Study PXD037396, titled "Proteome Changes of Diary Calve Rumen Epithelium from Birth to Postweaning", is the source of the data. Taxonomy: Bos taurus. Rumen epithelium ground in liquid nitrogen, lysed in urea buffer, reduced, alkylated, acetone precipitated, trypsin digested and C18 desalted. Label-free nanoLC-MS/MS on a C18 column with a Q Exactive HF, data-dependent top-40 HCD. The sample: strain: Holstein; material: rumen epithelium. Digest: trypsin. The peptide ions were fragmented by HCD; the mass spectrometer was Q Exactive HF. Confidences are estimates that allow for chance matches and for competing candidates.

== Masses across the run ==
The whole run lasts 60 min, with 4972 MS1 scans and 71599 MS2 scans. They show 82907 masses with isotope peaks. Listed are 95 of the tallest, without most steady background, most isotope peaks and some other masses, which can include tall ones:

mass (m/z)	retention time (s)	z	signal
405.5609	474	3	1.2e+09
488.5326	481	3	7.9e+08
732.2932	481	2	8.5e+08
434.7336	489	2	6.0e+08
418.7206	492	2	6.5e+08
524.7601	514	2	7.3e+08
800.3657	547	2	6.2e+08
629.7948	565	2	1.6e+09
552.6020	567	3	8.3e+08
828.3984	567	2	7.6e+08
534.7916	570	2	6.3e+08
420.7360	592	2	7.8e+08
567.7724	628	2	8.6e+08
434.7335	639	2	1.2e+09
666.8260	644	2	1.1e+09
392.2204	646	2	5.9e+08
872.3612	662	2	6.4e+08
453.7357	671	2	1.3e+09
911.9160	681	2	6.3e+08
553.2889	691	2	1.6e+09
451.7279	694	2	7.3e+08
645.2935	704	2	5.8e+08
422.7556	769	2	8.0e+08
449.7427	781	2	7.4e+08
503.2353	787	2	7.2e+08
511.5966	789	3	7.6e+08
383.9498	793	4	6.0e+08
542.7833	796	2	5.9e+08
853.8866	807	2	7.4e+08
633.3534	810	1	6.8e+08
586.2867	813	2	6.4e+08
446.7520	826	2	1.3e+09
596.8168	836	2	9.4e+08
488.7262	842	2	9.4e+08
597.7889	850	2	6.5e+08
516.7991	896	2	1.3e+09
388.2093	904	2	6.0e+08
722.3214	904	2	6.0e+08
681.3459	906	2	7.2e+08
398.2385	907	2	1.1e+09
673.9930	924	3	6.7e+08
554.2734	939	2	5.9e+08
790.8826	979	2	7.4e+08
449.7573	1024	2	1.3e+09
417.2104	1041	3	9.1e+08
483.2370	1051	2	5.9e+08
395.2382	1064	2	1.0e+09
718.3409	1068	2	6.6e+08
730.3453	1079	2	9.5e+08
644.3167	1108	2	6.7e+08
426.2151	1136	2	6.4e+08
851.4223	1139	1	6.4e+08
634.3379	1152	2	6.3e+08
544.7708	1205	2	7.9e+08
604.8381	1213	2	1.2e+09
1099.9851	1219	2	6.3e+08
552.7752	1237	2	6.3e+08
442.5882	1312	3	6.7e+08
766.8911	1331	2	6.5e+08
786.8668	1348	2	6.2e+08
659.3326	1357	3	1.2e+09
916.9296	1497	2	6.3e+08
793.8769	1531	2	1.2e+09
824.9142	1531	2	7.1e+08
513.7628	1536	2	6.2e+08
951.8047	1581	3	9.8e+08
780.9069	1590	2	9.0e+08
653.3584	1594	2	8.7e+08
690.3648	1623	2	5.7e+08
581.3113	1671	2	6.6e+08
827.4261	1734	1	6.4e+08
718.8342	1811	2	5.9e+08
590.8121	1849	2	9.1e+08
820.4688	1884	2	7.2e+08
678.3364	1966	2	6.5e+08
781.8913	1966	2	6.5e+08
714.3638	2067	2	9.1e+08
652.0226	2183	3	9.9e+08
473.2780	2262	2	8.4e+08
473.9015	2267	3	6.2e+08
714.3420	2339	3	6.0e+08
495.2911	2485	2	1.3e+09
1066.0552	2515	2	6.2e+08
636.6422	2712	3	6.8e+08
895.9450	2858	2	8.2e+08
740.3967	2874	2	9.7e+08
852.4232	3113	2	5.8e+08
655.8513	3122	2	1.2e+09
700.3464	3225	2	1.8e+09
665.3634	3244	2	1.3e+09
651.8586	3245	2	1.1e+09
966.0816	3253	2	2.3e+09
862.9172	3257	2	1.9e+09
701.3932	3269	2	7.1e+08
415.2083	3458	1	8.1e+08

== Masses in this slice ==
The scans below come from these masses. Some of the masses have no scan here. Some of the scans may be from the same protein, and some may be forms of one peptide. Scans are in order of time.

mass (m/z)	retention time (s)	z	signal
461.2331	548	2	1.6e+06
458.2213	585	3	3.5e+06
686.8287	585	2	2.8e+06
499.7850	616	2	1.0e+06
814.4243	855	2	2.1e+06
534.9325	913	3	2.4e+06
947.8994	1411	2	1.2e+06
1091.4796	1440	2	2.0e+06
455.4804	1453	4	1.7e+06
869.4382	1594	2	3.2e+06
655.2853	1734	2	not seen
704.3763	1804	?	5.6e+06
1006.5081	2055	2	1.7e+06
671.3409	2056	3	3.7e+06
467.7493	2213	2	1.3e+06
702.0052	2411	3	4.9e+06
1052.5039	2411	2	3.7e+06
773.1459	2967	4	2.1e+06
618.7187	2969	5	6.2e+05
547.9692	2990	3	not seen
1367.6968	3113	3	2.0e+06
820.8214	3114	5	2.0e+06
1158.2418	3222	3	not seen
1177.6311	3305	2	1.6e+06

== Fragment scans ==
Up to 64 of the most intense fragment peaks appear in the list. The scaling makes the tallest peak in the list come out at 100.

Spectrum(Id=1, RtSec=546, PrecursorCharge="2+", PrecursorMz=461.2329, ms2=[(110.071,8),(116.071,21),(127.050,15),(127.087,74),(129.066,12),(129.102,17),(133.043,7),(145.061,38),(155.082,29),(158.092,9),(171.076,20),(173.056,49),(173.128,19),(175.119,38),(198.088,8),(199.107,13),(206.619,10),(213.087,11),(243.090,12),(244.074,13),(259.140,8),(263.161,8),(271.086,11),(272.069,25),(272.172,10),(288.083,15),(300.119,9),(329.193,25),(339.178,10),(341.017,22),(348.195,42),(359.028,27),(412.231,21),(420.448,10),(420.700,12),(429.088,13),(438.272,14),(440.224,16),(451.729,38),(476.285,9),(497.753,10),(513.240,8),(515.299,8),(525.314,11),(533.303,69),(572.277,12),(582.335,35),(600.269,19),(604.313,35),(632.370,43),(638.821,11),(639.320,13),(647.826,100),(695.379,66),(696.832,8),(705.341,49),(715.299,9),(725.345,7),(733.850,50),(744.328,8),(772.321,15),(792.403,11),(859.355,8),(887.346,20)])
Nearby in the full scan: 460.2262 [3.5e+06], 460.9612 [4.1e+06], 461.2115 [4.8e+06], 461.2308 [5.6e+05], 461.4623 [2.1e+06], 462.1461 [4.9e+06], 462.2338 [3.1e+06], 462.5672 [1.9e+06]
Call: QC[+57.0215]VGTVTR isolated at M+1
ID confidence: 99%
Peak labels: 133.043 = imm. C(cam), 158.092 = y1-NH3, 175.119 = y1, 259.140 = y2-NH3, 271.086 = b2-H2O, 272.069 = b2-NH3, 451.729 = precursor-H2O++, 476.285 = y4, 515.299 = y5-H2O, 533.303 = y5, 632.370 = y6, 792.403 = y7

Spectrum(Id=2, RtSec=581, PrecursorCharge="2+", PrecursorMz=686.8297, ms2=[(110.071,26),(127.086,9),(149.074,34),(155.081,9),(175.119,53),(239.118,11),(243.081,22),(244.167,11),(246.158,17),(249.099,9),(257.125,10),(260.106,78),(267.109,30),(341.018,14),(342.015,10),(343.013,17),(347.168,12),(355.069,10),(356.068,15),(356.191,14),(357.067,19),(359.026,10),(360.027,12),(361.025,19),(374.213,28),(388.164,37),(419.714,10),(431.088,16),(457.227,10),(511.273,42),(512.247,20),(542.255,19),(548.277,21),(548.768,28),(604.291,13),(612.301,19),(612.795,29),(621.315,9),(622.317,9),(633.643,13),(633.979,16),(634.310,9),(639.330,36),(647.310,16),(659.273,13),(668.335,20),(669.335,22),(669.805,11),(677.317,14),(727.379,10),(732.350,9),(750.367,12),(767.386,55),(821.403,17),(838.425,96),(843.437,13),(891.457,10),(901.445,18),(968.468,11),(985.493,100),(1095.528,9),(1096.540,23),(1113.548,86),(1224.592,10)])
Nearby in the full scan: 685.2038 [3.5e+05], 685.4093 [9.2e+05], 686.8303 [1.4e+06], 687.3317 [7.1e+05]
Call: MQQFAQQHQAR
ID confidence: 99%
Peak labels: 110.071 = imm. H, 175.119 = y1, 243.081 = b2-NH3, 246.158 = y2, 257.125 = internal QQ, 260.106 = b2, 347.168 = internal QFA, 374.213 = y3, 388.164 = b3, 419.714 = y7++, 511.273 = y4, 548.768 = y9-NH3++, 612.795 = y10-NH3++, 621.315 = y10++, 639.330 = y5, 750.367 = y6-NH3, 767.386 = y6, 821.403 = y7-NH3, 838.425 = y7, 968.468 = y8-NH3, 985.493 = y8, 1096.540 = y9-NH3, 1113.548 = y9, 1224.592 = y10-NH3

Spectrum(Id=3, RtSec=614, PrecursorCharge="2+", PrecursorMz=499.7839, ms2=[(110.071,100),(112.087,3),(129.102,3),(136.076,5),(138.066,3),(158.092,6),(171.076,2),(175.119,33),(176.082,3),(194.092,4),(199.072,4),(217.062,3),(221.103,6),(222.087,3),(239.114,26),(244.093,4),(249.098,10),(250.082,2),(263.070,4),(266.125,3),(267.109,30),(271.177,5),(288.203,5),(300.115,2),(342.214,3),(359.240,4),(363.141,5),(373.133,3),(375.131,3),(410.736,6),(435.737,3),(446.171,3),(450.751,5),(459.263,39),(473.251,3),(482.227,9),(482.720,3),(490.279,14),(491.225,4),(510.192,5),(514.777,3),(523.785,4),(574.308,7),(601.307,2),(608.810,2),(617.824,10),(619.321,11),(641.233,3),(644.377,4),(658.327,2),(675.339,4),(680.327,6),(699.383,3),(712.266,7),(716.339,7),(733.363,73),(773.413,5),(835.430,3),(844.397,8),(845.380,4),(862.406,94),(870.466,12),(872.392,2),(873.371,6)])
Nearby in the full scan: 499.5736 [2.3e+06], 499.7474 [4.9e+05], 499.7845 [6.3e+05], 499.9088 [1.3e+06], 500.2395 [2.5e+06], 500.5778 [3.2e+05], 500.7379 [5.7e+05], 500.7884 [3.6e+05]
Call: KPEAEGVIR
ID confidence: 90%
Peak labels: 112.087 = imm. R-NH3, 158.092 = y1-NH3, 175.119 = y1, 271.177 = y2-NH3, 288.203 = y2, 435.737 = y8++, 644.377 = y6, 773.413 = y7, 870.466 = y8
Probable co-eluting peptide: HENEMALR, charge 2, m/z 500.23; its peaks: 267.109 = b2, 359.240 = y3, 490.279 = y4, 510.192 = b4, 619.321 = y5, 641.233 = b5, 712.266 = b6, 733.363 = y6, 862.406 = y7

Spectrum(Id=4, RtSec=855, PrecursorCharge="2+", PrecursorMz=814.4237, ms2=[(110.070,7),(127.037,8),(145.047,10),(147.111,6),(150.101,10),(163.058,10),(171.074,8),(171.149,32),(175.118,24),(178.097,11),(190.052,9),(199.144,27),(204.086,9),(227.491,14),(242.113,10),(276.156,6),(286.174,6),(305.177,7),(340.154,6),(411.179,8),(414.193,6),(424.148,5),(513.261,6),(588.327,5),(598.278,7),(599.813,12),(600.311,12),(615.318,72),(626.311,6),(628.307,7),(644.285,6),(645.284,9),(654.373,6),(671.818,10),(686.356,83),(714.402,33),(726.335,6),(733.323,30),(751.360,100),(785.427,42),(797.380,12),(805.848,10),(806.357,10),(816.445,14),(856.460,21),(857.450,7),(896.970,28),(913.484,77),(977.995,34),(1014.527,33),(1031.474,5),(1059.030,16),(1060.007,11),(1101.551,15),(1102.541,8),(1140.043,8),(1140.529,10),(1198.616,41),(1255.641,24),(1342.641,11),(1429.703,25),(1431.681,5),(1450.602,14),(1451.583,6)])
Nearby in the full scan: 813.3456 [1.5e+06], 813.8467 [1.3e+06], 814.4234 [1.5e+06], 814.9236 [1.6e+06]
Call: VVSSGPSTGAVAPANSAR
ID confidence: 99%
Peak labels: 171.149 = a2, 175.118 = y1, 199.144 = b2, 242.113 = internal SGP, 286.174 = b3, 599.813 = y13++, 600.311 = y13++ isotope, 615.318 = y6, 686.356 = y7, 785.427 = y8, 856.460 = y9, 913.484 = y10, 1014.527 = y11, 1101.551 = y12, 1198.616 = y13, 1255.641 = y14, 1429.703 = y16

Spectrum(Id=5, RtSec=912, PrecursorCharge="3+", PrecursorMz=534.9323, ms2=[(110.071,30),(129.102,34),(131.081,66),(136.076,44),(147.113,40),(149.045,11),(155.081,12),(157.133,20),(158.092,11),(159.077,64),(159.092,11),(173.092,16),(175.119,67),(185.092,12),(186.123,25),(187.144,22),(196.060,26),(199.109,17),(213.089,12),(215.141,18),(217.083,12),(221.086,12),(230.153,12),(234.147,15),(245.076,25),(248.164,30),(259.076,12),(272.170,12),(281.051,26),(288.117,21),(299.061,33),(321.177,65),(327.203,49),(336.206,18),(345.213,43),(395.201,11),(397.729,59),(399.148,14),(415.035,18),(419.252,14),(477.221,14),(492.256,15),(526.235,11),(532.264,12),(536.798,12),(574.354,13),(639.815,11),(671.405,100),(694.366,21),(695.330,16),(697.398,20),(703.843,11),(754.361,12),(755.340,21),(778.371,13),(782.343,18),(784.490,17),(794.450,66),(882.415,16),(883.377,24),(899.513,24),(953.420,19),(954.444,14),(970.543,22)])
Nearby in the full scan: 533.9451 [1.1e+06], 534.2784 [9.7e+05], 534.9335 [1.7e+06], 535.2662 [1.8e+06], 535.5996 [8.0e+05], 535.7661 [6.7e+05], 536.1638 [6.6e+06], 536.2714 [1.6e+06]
Call: SAEDETADLPTKPTK
ID confidence: 99%
Peak labels: 129.102 = y1-H2O, 131.081 = a2, 147.113 = y1, 159.077 = b2, 230.153 = y2-H2O, 248.164 = y2, 288.117 = b3, 327.203 = y3-H2O, 336.206 = y6++, 345.213 = y3, 574.354 = y5, 671.405 = y6, 784.490 = y7, 899.513 = y8, 970.543 = y9

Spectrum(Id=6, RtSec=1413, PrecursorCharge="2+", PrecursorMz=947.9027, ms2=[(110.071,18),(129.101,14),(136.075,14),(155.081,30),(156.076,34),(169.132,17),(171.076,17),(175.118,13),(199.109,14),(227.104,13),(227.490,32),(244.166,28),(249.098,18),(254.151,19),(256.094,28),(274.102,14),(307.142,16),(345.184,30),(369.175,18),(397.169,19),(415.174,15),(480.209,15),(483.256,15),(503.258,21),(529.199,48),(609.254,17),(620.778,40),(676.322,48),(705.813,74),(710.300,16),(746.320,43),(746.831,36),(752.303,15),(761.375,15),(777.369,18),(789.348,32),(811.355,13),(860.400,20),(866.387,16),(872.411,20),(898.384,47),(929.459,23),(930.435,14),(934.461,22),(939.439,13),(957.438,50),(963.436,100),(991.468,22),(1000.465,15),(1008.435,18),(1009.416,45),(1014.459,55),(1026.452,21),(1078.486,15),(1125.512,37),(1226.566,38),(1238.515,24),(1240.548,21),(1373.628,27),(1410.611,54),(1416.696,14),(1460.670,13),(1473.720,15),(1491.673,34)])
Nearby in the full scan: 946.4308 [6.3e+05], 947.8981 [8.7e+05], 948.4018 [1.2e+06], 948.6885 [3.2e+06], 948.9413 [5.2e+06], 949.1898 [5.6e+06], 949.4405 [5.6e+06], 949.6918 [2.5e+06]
Call: YGDGEFTVQSTTGHC[+57.0215]VH
ID confidence: 99%
Peak labels: 110.071 = imm. H, 136.075 = imm. Y, 156.076 = y1, 397.169 = y3-H2O, 415.174 = y3, 609.254 = y5, 710.300 = y6, 752.303 = b7-H2O, 811.355 = y7, 866.387 = y16++, 898.384 = y8, 1008.435 = y9-H2O, 1009.416 = y9-NH3, 1026.452 = y9, 1125.512 = y10, 1226.566 = y11, 1373.628 = y12

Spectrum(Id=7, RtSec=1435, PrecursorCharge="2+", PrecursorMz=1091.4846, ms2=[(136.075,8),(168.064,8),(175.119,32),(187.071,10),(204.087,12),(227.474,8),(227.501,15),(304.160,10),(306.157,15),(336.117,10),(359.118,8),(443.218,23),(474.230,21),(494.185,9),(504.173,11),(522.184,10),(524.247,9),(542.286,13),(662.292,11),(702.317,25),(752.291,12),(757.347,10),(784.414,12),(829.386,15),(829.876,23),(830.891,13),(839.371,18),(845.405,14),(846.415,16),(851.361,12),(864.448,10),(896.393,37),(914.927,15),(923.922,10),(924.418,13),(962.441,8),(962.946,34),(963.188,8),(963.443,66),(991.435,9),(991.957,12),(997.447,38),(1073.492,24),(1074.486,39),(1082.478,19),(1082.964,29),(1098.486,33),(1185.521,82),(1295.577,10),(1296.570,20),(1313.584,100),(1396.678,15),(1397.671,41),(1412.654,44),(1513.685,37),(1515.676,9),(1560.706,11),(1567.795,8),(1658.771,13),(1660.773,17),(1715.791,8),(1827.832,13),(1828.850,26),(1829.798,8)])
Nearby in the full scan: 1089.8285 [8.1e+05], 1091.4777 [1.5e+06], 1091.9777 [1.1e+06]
Compared with scan 6, this peptide measures about 287.16 Da heavier. Shifted by that mass: that scan's y6 to 997.447 (y8 here), y10 to 1412.654 (y12 here), y12 to 1660.773 (y14 here).
Call: YGDGEFTVQSTTGHC[+57.0215]VHMR
ID confidence: 90%
Peak labels: 136.075 = imm. Y, 175.119 = y1, 187.071 = internal GE, 306.157 = y2, 336.117 = b3, 359.118 = internal GDGE, 443.218 = y3, 494.185 = a5, 504.173 = b5-H2O, 522.184 = b5, 542.286 = y4, 702.317 = y5, 752.291 = b7-H2O, 757.347 = y13++, 830.891 = y14++, 839.371 = y6, 851.361 = b8-H2O, 896.393 = y7, 914.927 = y16-H2O++, 923.922 = y16++, 924.418 = y16++ isotope, 997.447 = y8, 1082.478 = precursor-H2O++, 1082.964 = precursor-NH3++, 1098.486 = y9, 1185.521 = b11, 1295.577 = y11-H2O, 1296.570 = y11-NH3, 1313.584 = y11, 1412.654 = y12, 1513.685 = y13, 1660.773 = y14, 1828.850 = y16-H2O, 1829.798 = y16-NH3

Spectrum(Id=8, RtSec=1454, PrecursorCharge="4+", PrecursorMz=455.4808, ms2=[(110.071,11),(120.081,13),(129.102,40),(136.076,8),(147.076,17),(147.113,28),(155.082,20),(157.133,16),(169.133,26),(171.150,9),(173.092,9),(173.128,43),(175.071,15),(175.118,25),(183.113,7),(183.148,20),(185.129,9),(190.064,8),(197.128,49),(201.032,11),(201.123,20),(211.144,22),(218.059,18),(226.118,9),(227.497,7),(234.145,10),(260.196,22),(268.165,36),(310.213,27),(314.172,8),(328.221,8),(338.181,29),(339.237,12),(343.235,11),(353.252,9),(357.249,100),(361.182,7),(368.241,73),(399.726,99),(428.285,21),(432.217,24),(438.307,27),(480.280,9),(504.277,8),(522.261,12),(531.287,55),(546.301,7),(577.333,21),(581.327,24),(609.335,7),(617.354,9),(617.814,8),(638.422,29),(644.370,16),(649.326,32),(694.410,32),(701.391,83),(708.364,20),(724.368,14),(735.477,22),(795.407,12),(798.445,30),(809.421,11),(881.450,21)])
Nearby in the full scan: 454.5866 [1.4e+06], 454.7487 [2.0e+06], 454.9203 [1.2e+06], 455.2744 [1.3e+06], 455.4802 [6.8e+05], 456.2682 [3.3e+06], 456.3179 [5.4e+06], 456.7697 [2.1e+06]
Call: GEHVALANWQNHSSLR
ID confidence: 45%
Peak labels: 110.071 = imm. H, 175.118 = y1, 581.327 = y5-H2O, 881.450 = y15++
Probable co-eluting peptide: LPGIVAEGR, charge 2, m/z 456.27; its peaks: 211.144 = b2, 268.165 = b3, 361.182 = y3, 432.217 = y4, 531.287 = y5, 644.370 = y6, 701.391 = y7, 798.445 = y8

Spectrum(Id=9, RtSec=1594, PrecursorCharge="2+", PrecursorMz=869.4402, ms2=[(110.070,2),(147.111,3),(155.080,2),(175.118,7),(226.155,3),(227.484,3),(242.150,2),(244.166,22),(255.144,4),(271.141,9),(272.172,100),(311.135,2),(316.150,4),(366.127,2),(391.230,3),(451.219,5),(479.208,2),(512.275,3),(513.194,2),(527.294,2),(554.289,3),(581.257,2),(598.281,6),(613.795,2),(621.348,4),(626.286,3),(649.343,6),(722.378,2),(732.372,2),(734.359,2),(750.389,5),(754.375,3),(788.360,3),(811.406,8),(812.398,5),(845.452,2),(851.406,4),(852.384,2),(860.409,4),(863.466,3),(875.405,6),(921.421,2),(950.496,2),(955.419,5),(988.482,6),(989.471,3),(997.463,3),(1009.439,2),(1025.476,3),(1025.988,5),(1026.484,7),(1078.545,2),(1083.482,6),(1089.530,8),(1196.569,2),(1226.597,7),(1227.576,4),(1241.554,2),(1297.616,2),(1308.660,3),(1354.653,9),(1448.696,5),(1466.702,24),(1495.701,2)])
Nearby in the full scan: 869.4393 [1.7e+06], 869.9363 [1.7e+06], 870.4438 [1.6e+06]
Call: AAQIGAHTLSGAC[+57.0215]LDPR
ID confidence: 99%
Peak labels: 110.070 = imm. H, 175.118 = y1, 242.150 = internal QI, 255.144 = y2-NH3, 271.141 = b3, 272.172 = y2, 512.275 = b6, 613.795 = y11++, 649.343 = b7, 732.372 = b8-H2O, 734.359 = y14++, 750.389 = b8, 788.360 = y7, 845.452 = b9-H2O, 863.466 = b9, 875.405 = y8, 950.496 = b10, 988.482 = y9, 1078.545 = b12, 1089.530 = y10, 1226.597 = y11, 1297.616 = y12, 1354.653 = y13, 1448.696 = b15-H2O, 1466.702 = b15

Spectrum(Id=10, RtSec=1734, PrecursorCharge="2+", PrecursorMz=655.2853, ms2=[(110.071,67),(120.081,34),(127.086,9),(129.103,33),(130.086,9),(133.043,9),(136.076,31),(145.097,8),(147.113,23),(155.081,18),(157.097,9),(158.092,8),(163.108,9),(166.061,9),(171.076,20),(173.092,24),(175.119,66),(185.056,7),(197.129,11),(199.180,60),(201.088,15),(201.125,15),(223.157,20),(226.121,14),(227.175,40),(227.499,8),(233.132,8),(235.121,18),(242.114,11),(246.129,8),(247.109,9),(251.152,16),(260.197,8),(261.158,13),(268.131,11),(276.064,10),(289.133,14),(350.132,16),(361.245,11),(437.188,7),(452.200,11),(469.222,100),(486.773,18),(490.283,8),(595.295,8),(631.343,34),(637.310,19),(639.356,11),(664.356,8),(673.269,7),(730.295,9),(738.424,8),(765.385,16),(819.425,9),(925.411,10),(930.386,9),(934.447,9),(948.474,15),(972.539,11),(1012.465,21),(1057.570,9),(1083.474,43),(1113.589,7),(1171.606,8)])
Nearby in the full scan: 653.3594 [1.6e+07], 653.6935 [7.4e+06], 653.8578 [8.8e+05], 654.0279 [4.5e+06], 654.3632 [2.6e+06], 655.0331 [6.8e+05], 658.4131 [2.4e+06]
Call: none found

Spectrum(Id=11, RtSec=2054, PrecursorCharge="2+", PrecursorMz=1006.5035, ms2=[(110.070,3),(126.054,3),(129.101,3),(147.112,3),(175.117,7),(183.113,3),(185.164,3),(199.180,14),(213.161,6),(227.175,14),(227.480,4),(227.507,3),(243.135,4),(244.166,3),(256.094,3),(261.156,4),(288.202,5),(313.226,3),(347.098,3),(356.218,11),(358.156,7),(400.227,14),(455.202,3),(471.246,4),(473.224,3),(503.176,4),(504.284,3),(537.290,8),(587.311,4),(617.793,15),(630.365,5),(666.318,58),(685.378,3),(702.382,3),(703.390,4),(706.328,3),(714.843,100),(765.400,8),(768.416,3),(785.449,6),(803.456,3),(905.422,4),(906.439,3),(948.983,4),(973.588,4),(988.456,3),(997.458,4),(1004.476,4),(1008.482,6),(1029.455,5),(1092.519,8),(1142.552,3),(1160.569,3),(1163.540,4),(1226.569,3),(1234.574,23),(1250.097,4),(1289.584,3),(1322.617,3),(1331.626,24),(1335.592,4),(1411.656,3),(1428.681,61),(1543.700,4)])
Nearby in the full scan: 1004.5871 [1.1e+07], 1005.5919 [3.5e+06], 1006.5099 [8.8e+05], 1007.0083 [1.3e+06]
Call: LLELDPPPEQDVEHPGAR
ID confidence: 99%
Peak labels: 110.070 = imm. H, 175.117 = y1, 199.180 = a2, 227.175 = b2, 243.135 = internal LE, 356.218 = b3, 400.227 = y4, 471.246 = internal LELD, 537.290 = y5, 617.793 = y11++, 666.318 = y12++, 706.328 = y13-NH3++, 714.843 = y13++, 765.400 = y7, 1008.482 = y9, 1234.574 = y11, 1331.626 = y12, 1411.656 = y13-NH3, 1428.681 = y13, 1543.700 = y14

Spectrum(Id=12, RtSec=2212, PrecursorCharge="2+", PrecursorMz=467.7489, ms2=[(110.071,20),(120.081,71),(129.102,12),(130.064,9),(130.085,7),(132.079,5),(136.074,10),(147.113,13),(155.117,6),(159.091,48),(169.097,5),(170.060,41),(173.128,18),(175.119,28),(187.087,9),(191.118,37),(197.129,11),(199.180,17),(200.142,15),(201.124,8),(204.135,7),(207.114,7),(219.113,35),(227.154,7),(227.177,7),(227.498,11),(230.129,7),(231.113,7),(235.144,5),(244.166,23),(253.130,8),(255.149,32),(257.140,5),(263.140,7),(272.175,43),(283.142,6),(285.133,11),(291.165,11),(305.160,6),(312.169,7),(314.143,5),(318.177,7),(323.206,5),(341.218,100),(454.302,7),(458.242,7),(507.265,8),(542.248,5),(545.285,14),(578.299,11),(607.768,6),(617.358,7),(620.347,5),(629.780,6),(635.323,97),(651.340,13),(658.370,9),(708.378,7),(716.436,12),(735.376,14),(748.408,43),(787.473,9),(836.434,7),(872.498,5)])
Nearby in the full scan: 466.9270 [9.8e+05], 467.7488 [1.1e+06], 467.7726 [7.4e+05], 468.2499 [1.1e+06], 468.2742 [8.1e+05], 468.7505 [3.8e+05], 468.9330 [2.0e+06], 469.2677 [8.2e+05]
Call: WLGANAFR
ID confidence: 99%
Peak labels: 120.081 = imm. F, 159.091 = imm. W, 175.119 = y1, 272.175 = a2, 305.160 = y2-NH3, 314.143 = internal GANA, 507.265 = y4, 578.299 = y5, 635.323 = y6, 748.408 = y7
Probable co-eluting peptide: FAVYLPPK, charge 2, m/z 467.77; its peaks: 147.113 = y1, 219.113 = b2, 244.166 = y2, 318.177 = b3, 341.218 = y3, 454.302 = y4, 716.436 = y6, 787.473 = y7

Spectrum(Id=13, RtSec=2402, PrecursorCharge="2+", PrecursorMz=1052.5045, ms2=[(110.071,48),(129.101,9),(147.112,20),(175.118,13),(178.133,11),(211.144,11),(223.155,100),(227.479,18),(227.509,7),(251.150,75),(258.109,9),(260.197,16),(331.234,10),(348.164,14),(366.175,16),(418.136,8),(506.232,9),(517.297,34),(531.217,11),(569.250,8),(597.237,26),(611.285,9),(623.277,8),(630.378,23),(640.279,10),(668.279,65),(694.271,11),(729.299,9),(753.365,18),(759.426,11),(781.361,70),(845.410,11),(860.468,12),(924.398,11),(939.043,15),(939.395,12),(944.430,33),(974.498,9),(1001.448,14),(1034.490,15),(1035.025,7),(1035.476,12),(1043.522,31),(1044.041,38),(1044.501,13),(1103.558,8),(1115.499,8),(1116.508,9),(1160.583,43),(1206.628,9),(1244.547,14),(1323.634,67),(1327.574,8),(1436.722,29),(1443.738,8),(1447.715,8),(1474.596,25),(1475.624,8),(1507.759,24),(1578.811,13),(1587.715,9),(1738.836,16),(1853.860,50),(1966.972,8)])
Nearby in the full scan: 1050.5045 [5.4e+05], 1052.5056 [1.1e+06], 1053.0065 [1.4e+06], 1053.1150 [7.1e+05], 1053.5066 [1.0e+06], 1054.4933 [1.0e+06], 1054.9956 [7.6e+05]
Call: HIDC[+57.0215]AAIYGNETEIGEALK
ID confidence: 99%
Peak labels: 110.071 = imm. H, 129.101 = y1-H2O, 147.112 = y1, 223.155 = a2, 251.150 = b2, 258.109 = internal GEA, 260.197 = y2, 331.234 = y3, 348.164 = b3-H2O, 366.175 = b3, 418.136 = internal DC[+57.0215]AA, 517.297 = y5, 569.250 = a5, 597.237 = b5, 630.378 = y6, 668.279 = b6, 729.299 = b13-NH3++, 753.365 = a7, 759.426 = y7, 781.361 = b7, 860.468 = y8, 944.430 = b8, 1001.448 = b9, 1103.558 = y10, 1115.499 = b10, 1116.508 = b10 isotope, 1160.583 = y11, 1244.547 = b11, 1323.634 = y12, 1327.574 = b12-H2O, 1436.722 = y13, 1507.759 = y14, 1578.811 = y15, 1587.715 = b14, 1738.836 = y16, 1853.860 = y17, 1966.972 = y18

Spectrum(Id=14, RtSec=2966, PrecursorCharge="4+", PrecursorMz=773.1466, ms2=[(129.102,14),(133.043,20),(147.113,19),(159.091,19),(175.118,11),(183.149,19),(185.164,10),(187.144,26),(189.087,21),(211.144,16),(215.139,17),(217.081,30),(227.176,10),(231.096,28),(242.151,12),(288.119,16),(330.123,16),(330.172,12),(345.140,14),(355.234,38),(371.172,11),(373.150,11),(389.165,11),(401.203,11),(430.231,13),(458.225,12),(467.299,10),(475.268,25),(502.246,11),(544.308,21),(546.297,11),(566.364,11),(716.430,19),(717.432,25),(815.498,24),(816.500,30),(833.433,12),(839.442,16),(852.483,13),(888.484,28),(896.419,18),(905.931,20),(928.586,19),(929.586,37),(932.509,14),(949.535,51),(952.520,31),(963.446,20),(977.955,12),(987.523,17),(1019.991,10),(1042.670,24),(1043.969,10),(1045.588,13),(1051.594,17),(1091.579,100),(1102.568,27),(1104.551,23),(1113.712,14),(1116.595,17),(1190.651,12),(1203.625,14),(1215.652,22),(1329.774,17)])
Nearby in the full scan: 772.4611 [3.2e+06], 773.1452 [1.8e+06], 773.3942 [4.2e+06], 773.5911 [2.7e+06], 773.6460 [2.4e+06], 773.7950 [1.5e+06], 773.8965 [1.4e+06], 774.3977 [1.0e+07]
Call: GEWIKPGAIVIDC[+57.0215]GINYVTDDTKPN[+0.9840]GKK
ID confidence: 85%
Peak labels: 129.102 = y1-H2O, 133.043 = imm. C(cam), 147.113 = y1, 159.091 = imm. W, 242.151 = internal GAI, 373.150 = b3, 430.231 = y4-NH3, 544.308 = y5, 839.442 = b8, 888.484 = y8, 905.931 = y16++, 952.520 = b9, 963.446 = y17++, 1019.991 = y18++, 1051.594 = b10, 1104.551 = y10, 1203.625 = y11

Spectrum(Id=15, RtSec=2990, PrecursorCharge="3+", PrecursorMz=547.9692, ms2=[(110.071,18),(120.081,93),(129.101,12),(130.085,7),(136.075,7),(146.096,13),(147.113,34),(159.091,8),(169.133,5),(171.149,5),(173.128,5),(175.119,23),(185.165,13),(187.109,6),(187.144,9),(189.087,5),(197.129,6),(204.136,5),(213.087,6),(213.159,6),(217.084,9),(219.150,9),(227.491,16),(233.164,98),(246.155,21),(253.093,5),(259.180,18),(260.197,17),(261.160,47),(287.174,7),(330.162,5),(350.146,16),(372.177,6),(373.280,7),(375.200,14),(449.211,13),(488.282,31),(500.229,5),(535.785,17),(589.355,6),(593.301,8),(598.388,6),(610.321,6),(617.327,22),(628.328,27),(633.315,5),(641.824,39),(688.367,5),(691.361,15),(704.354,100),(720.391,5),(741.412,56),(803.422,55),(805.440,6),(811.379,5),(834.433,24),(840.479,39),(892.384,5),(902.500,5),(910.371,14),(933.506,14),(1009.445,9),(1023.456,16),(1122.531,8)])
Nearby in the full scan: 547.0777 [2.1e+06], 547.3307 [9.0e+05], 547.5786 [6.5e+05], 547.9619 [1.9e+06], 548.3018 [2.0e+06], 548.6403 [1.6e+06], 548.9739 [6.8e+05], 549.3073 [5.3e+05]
Call: unknown

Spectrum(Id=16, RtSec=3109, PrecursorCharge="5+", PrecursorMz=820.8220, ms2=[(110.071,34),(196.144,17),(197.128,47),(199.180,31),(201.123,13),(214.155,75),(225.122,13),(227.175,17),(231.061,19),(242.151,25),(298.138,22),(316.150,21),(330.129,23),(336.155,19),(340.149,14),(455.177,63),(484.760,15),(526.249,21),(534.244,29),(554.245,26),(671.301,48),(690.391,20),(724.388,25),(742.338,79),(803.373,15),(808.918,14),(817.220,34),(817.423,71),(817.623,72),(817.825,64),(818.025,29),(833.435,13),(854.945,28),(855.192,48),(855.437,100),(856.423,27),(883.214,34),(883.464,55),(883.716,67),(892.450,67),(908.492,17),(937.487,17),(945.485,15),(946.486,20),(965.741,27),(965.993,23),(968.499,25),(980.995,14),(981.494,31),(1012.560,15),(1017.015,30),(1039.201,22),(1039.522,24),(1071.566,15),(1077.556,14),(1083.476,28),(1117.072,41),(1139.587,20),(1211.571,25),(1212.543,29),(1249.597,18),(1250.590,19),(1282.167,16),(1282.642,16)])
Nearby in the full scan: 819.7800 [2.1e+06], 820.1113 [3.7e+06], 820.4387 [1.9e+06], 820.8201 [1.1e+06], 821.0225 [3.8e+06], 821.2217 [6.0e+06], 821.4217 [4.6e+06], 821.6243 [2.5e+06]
Call: QIDDVLSVASVRPAVLQVEC[+57.0215]HPYLAQNELIAHC[+57.0215]QAR
ID confidence: 90%
Peak labels: 110.071 = imm. H, 199.180 = internal LI-CO, 201.123 = internal LS, 214.155 = a2, 225.122 = b2-NH3, 227.175 = internal LI, 231.061 = internal DD, 242.151 = b2, 330.129 = internal DDV, 336.155 = y5++, 340.149 = b3-NH3, 455.177 = b4-NH3, 484.760 = y8++, 534.244 = y4, 554.245 = b5-NH3, 671.301 = y5, 742.338 = y6, 817.220 = precursor-H2O^5, 817.423 = precursor-NH3^5, 817.623 = precursor-NH3^5 isotope, 817.825 = precursor-NH3^5 2nd isotope, 818.025 = precursor-NH3^5 3rd isotope, 855.437 = y7, 892.450 = y15++, 968.499 = y8, 1077.556 = y28+++, 1139.587 = y30+++, 1211.571 = y10

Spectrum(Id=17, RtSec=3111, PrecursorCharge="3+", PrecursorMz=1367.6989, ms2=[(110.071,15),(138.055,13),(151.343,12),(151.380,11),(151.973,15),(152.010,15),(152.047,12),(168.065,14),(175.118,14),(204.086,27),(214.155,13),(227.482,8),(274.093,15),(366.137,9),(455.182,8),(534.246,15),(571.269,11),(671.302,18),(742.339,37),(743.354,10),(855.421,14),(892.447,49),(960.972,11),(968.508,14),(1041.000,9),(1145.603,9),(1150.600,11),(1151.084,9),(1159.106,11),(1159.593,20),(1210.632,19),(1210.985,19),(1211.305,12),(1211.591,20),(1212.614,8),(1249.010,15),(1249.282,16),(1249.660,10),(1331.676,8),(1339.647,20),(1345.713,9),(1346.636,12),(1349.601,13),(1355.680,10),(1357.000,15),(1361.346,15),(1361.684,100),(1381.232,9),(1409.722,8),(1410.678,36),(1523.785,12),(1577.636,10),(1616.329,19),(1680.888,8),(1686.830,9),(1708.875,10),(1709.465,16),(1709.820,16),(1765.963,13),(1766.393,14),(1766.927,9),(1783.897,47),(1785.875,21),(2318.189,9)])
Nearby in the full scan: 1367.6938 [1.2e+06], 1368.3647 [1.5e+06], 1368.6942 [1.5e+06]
Call: QIDDVLSVASVRPAVLQVEC[+57.0215]HPYLAQNELIAHC[+57.0215]QAR isolated at M+1
ID confidence: 40%
Peak labels: 110.071 = imm. H, 175.118 = y1, 214.155 = a2, 455.182 = b4-NH3, 534.246 = y4, 571.269 = b5, 671.302 = y5, 742.339 = y6, 855.421 = y7, 892.447 = y15++, 960.972 = y16++, 968.508 = y8, 1041.000 = y17++, 1150.600 = b21-NH3++, 1159.106 = b21++, 1211.591 = y10, 1339.647 = y11, 1345.713 = b24++, 1361.346 = precursor-H2O+++, 1361.684 = precursor-NH3+++, 1381.232 = b25++, 1410.678 = y12, 1523.785 = y13, 1686.830 = y14, 1708.875 = y30++, 1783.897 = y15

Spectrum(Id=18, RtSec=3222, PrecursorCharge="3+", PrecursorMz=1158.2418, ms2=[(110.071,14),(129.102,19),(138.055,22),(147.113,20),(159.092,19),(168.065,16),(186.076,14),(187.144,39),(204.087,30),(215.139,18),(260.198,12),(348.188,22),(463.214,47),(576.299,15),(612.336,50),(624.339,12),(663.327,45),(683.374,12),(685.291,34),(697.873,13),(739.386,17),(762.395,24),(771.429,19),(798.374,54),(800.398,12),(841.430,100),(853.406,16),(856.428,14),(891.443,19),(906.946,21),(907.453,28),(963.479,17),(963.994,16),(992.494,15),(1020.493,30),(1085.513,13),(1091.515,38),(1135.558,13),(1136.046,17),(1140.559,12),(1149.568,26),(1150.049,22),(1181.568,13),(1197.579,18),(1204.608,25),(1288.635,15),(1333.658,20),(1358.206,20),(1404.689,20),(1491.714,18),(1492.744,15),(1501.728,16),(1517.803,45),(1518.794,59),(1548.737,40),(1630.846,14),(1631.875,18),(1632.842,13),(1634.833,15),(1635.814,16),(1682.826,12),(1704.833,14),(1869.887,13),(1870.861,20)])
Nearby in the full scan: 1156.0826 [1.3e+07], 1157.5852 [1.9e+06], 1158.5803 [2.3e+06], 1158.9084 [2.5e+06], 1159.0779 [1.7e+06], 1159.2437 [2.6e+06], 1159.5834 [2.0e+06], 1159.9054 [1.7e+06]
Call: TIGTKPVAHVDQFTADMLGSAELAEEVSLNGSGK
ID confidence: 90%
Peak labels: 110.071 = imm. H, 129.102 = y1-H2O, 147.113 = y1, 187.144 = a2, 215.139 = b2, 348.188 = y4, 624.339 = b12++, 697.873 = b13++, 739.386 = b14-H2O++, 841.430 = b16++, 906.946 = b17++, 907.453 = b17++ isotope, 1135.558 = b22++

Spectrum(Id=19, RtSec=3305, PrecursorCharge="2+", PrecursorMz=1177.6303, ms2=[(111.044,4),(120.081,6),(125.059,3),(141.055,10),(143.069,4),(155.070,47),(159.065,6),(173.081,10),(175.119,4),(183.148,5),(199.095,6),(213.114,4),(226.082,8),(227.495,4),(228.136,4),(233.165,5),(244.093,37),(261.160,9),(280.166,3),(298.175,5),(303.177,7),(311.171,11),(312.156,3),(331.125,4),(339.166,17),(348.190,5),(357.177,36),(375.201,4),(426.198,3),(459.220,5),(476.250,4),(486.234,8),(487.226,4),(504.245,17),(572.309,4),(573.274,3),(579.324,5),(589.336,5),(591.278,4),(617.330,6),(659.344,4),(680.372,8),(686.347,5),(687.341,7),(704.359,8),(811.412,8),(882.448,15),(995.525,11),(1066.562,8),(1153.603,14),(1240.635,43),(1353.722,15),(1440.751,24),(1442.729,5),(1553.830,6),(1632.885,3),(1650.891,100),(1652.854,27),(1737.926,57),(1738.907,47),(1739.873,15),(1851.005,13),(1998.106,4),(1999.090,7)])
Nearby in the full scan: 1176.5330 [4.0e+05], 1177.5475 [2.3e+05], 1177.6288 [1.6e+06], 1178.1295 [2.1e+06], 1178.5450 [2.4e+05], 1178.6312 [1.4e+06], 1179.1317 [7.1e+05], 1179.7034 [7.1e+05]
Call: ENIFLSPLSISSALAMTYLGAR
ID confidence: 75%
Peak labels: 120.081 = imm. F, 175.119 = y1, 226.082 = b2-H2O, 228.136 = internal NI, 233.165 = internal IF-CO, 244.093 = b2, 261.160 = internal IF, 280.166 = internal LSP-H2O, 298.175 = internal LSP, 303.177 = y3, 339.166 = b3-H2O, 348.190 = internal FLS, 357.177 = b3, 375.201 = internal NIF, 476.250 = a4, 486.234 = b4-H2O, 504.245 = b4, 579.324 = y5, 589.336 = a5, 617.330 = b5, 680.372 = y6, 686.347 = b6-H2O, 704.359 = b6, 811.412 = y7, 882.448 = y8, 995.525 = y9, 1066.562 = y10, 1153.603 = y11, 1240.635 = y12, 1353.722 = y13, 1440.751 = y14, 1553.830 = y15, 1632.885 = y16-H2O, 1650.891 = y16, 1737.926 = y17, 1851.005 = y18

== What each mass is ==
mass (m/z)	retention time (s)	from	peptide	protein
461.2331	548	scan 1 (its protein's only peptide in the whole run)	QC[+57.0215]VGTVTR isolated at M+1	CATHL7 (rests on one peptide)
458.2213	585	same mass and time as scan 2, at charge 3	MQQFAQQHQAR	NDUFV1
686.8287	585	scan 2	MQQFAQQHQAR	NDUFV1
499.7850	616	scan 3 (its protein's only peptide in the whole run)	KPEAEGVIR	MRPL11 (rests on one peptide)
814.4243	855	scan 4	VVSSGPSTGAVAPANSAR	PDLIM5
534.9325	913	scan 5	SAEDETADLPTKPTK	PCNP
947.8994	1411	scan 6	YGDGEFTVQSTTGHC[+57.0215]VH	HNRNPF
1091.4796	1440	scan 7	YGDGEFTVQSTTGHC[+57.0215]VHMR	HNRNPF
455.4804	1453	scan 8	GEHVALANWQNHSSLR (only a guess)	EIF2B4, if the peptide is right
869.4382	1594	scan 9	AAQIGAHTLSGAC[+57.0215]LDPR	ETFDH
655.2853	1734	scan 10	not assigned	-
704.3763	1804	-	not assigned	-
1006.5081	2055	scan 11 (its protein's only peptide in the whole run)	LLELDPPPEQDVEHPGAR	CATHL7 (rests on one peptide)
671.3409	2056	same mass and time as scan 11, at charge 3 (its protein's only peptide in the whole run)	LLELDPPPEQDVEHPGAR	CATHL7 (rests on one peptide)
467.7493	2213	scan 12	WLGANAFR	GUSB
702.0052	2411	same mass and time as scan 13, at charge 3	HIDC[+57.0215]AAIYGNETEIGEALK	AKR1A1
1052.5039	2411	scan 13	HIDC[+57.0215]AAIYGNETEIGEALK	AKR1A1
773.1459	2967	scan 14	GEWIKPGAIVIDC[+57.0215]GINYVTDDTKPN[+0.9840]GKK	MTHFD1
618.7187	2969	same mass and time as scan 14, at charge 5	GEWIKPGAIVIDC[+57.0215]GINYVTDDTKPN[+0.9840]GKK	MTHFD1
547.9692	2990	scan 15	not assigned	-
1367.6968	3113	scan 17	QIDDVLSVASVRPAVLQVEC[+57.0215]HPYLAQNELIAHC[+57.0215]QAR isolated at M+1 (only a guess)	AKR1A1, if the peptide is right
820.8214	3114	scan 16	QIDDVLSVASVRPAVLQVEC[+57.0215]HPYLAQNELIAHC[+57.0215]QAR	AKR1A1
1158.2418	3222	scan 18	TIGTKPVAHVDQFTADMLGSAELAEEVSLNGSGK	CCT4
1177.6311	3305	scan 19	ENIFLSPLSISSALAMTYLGAR (uncertain)	-

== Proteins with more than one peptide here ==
- Scans 1 and 11: 2 peptides of Cathelicidin-7 (CATHL7, P56425). These scans cover residues 57-74 and 107-114 of its 165 residues.
- Scans 6 and 7: 2 peptides of Heterogeneous nuclear ribonucleoprotein F (HNRNPF, Q5E9J1). These scans cover residues 276-294 of its 414 residues.
- Scans 13 and 16: 2 peptides of Aldo-keto reductase family 1 member A1 (AKR1A1, Q3ZCJ2). These scans cover residues 43-61 and 168-203 of its 325 residues. Scan 17 may belong here too.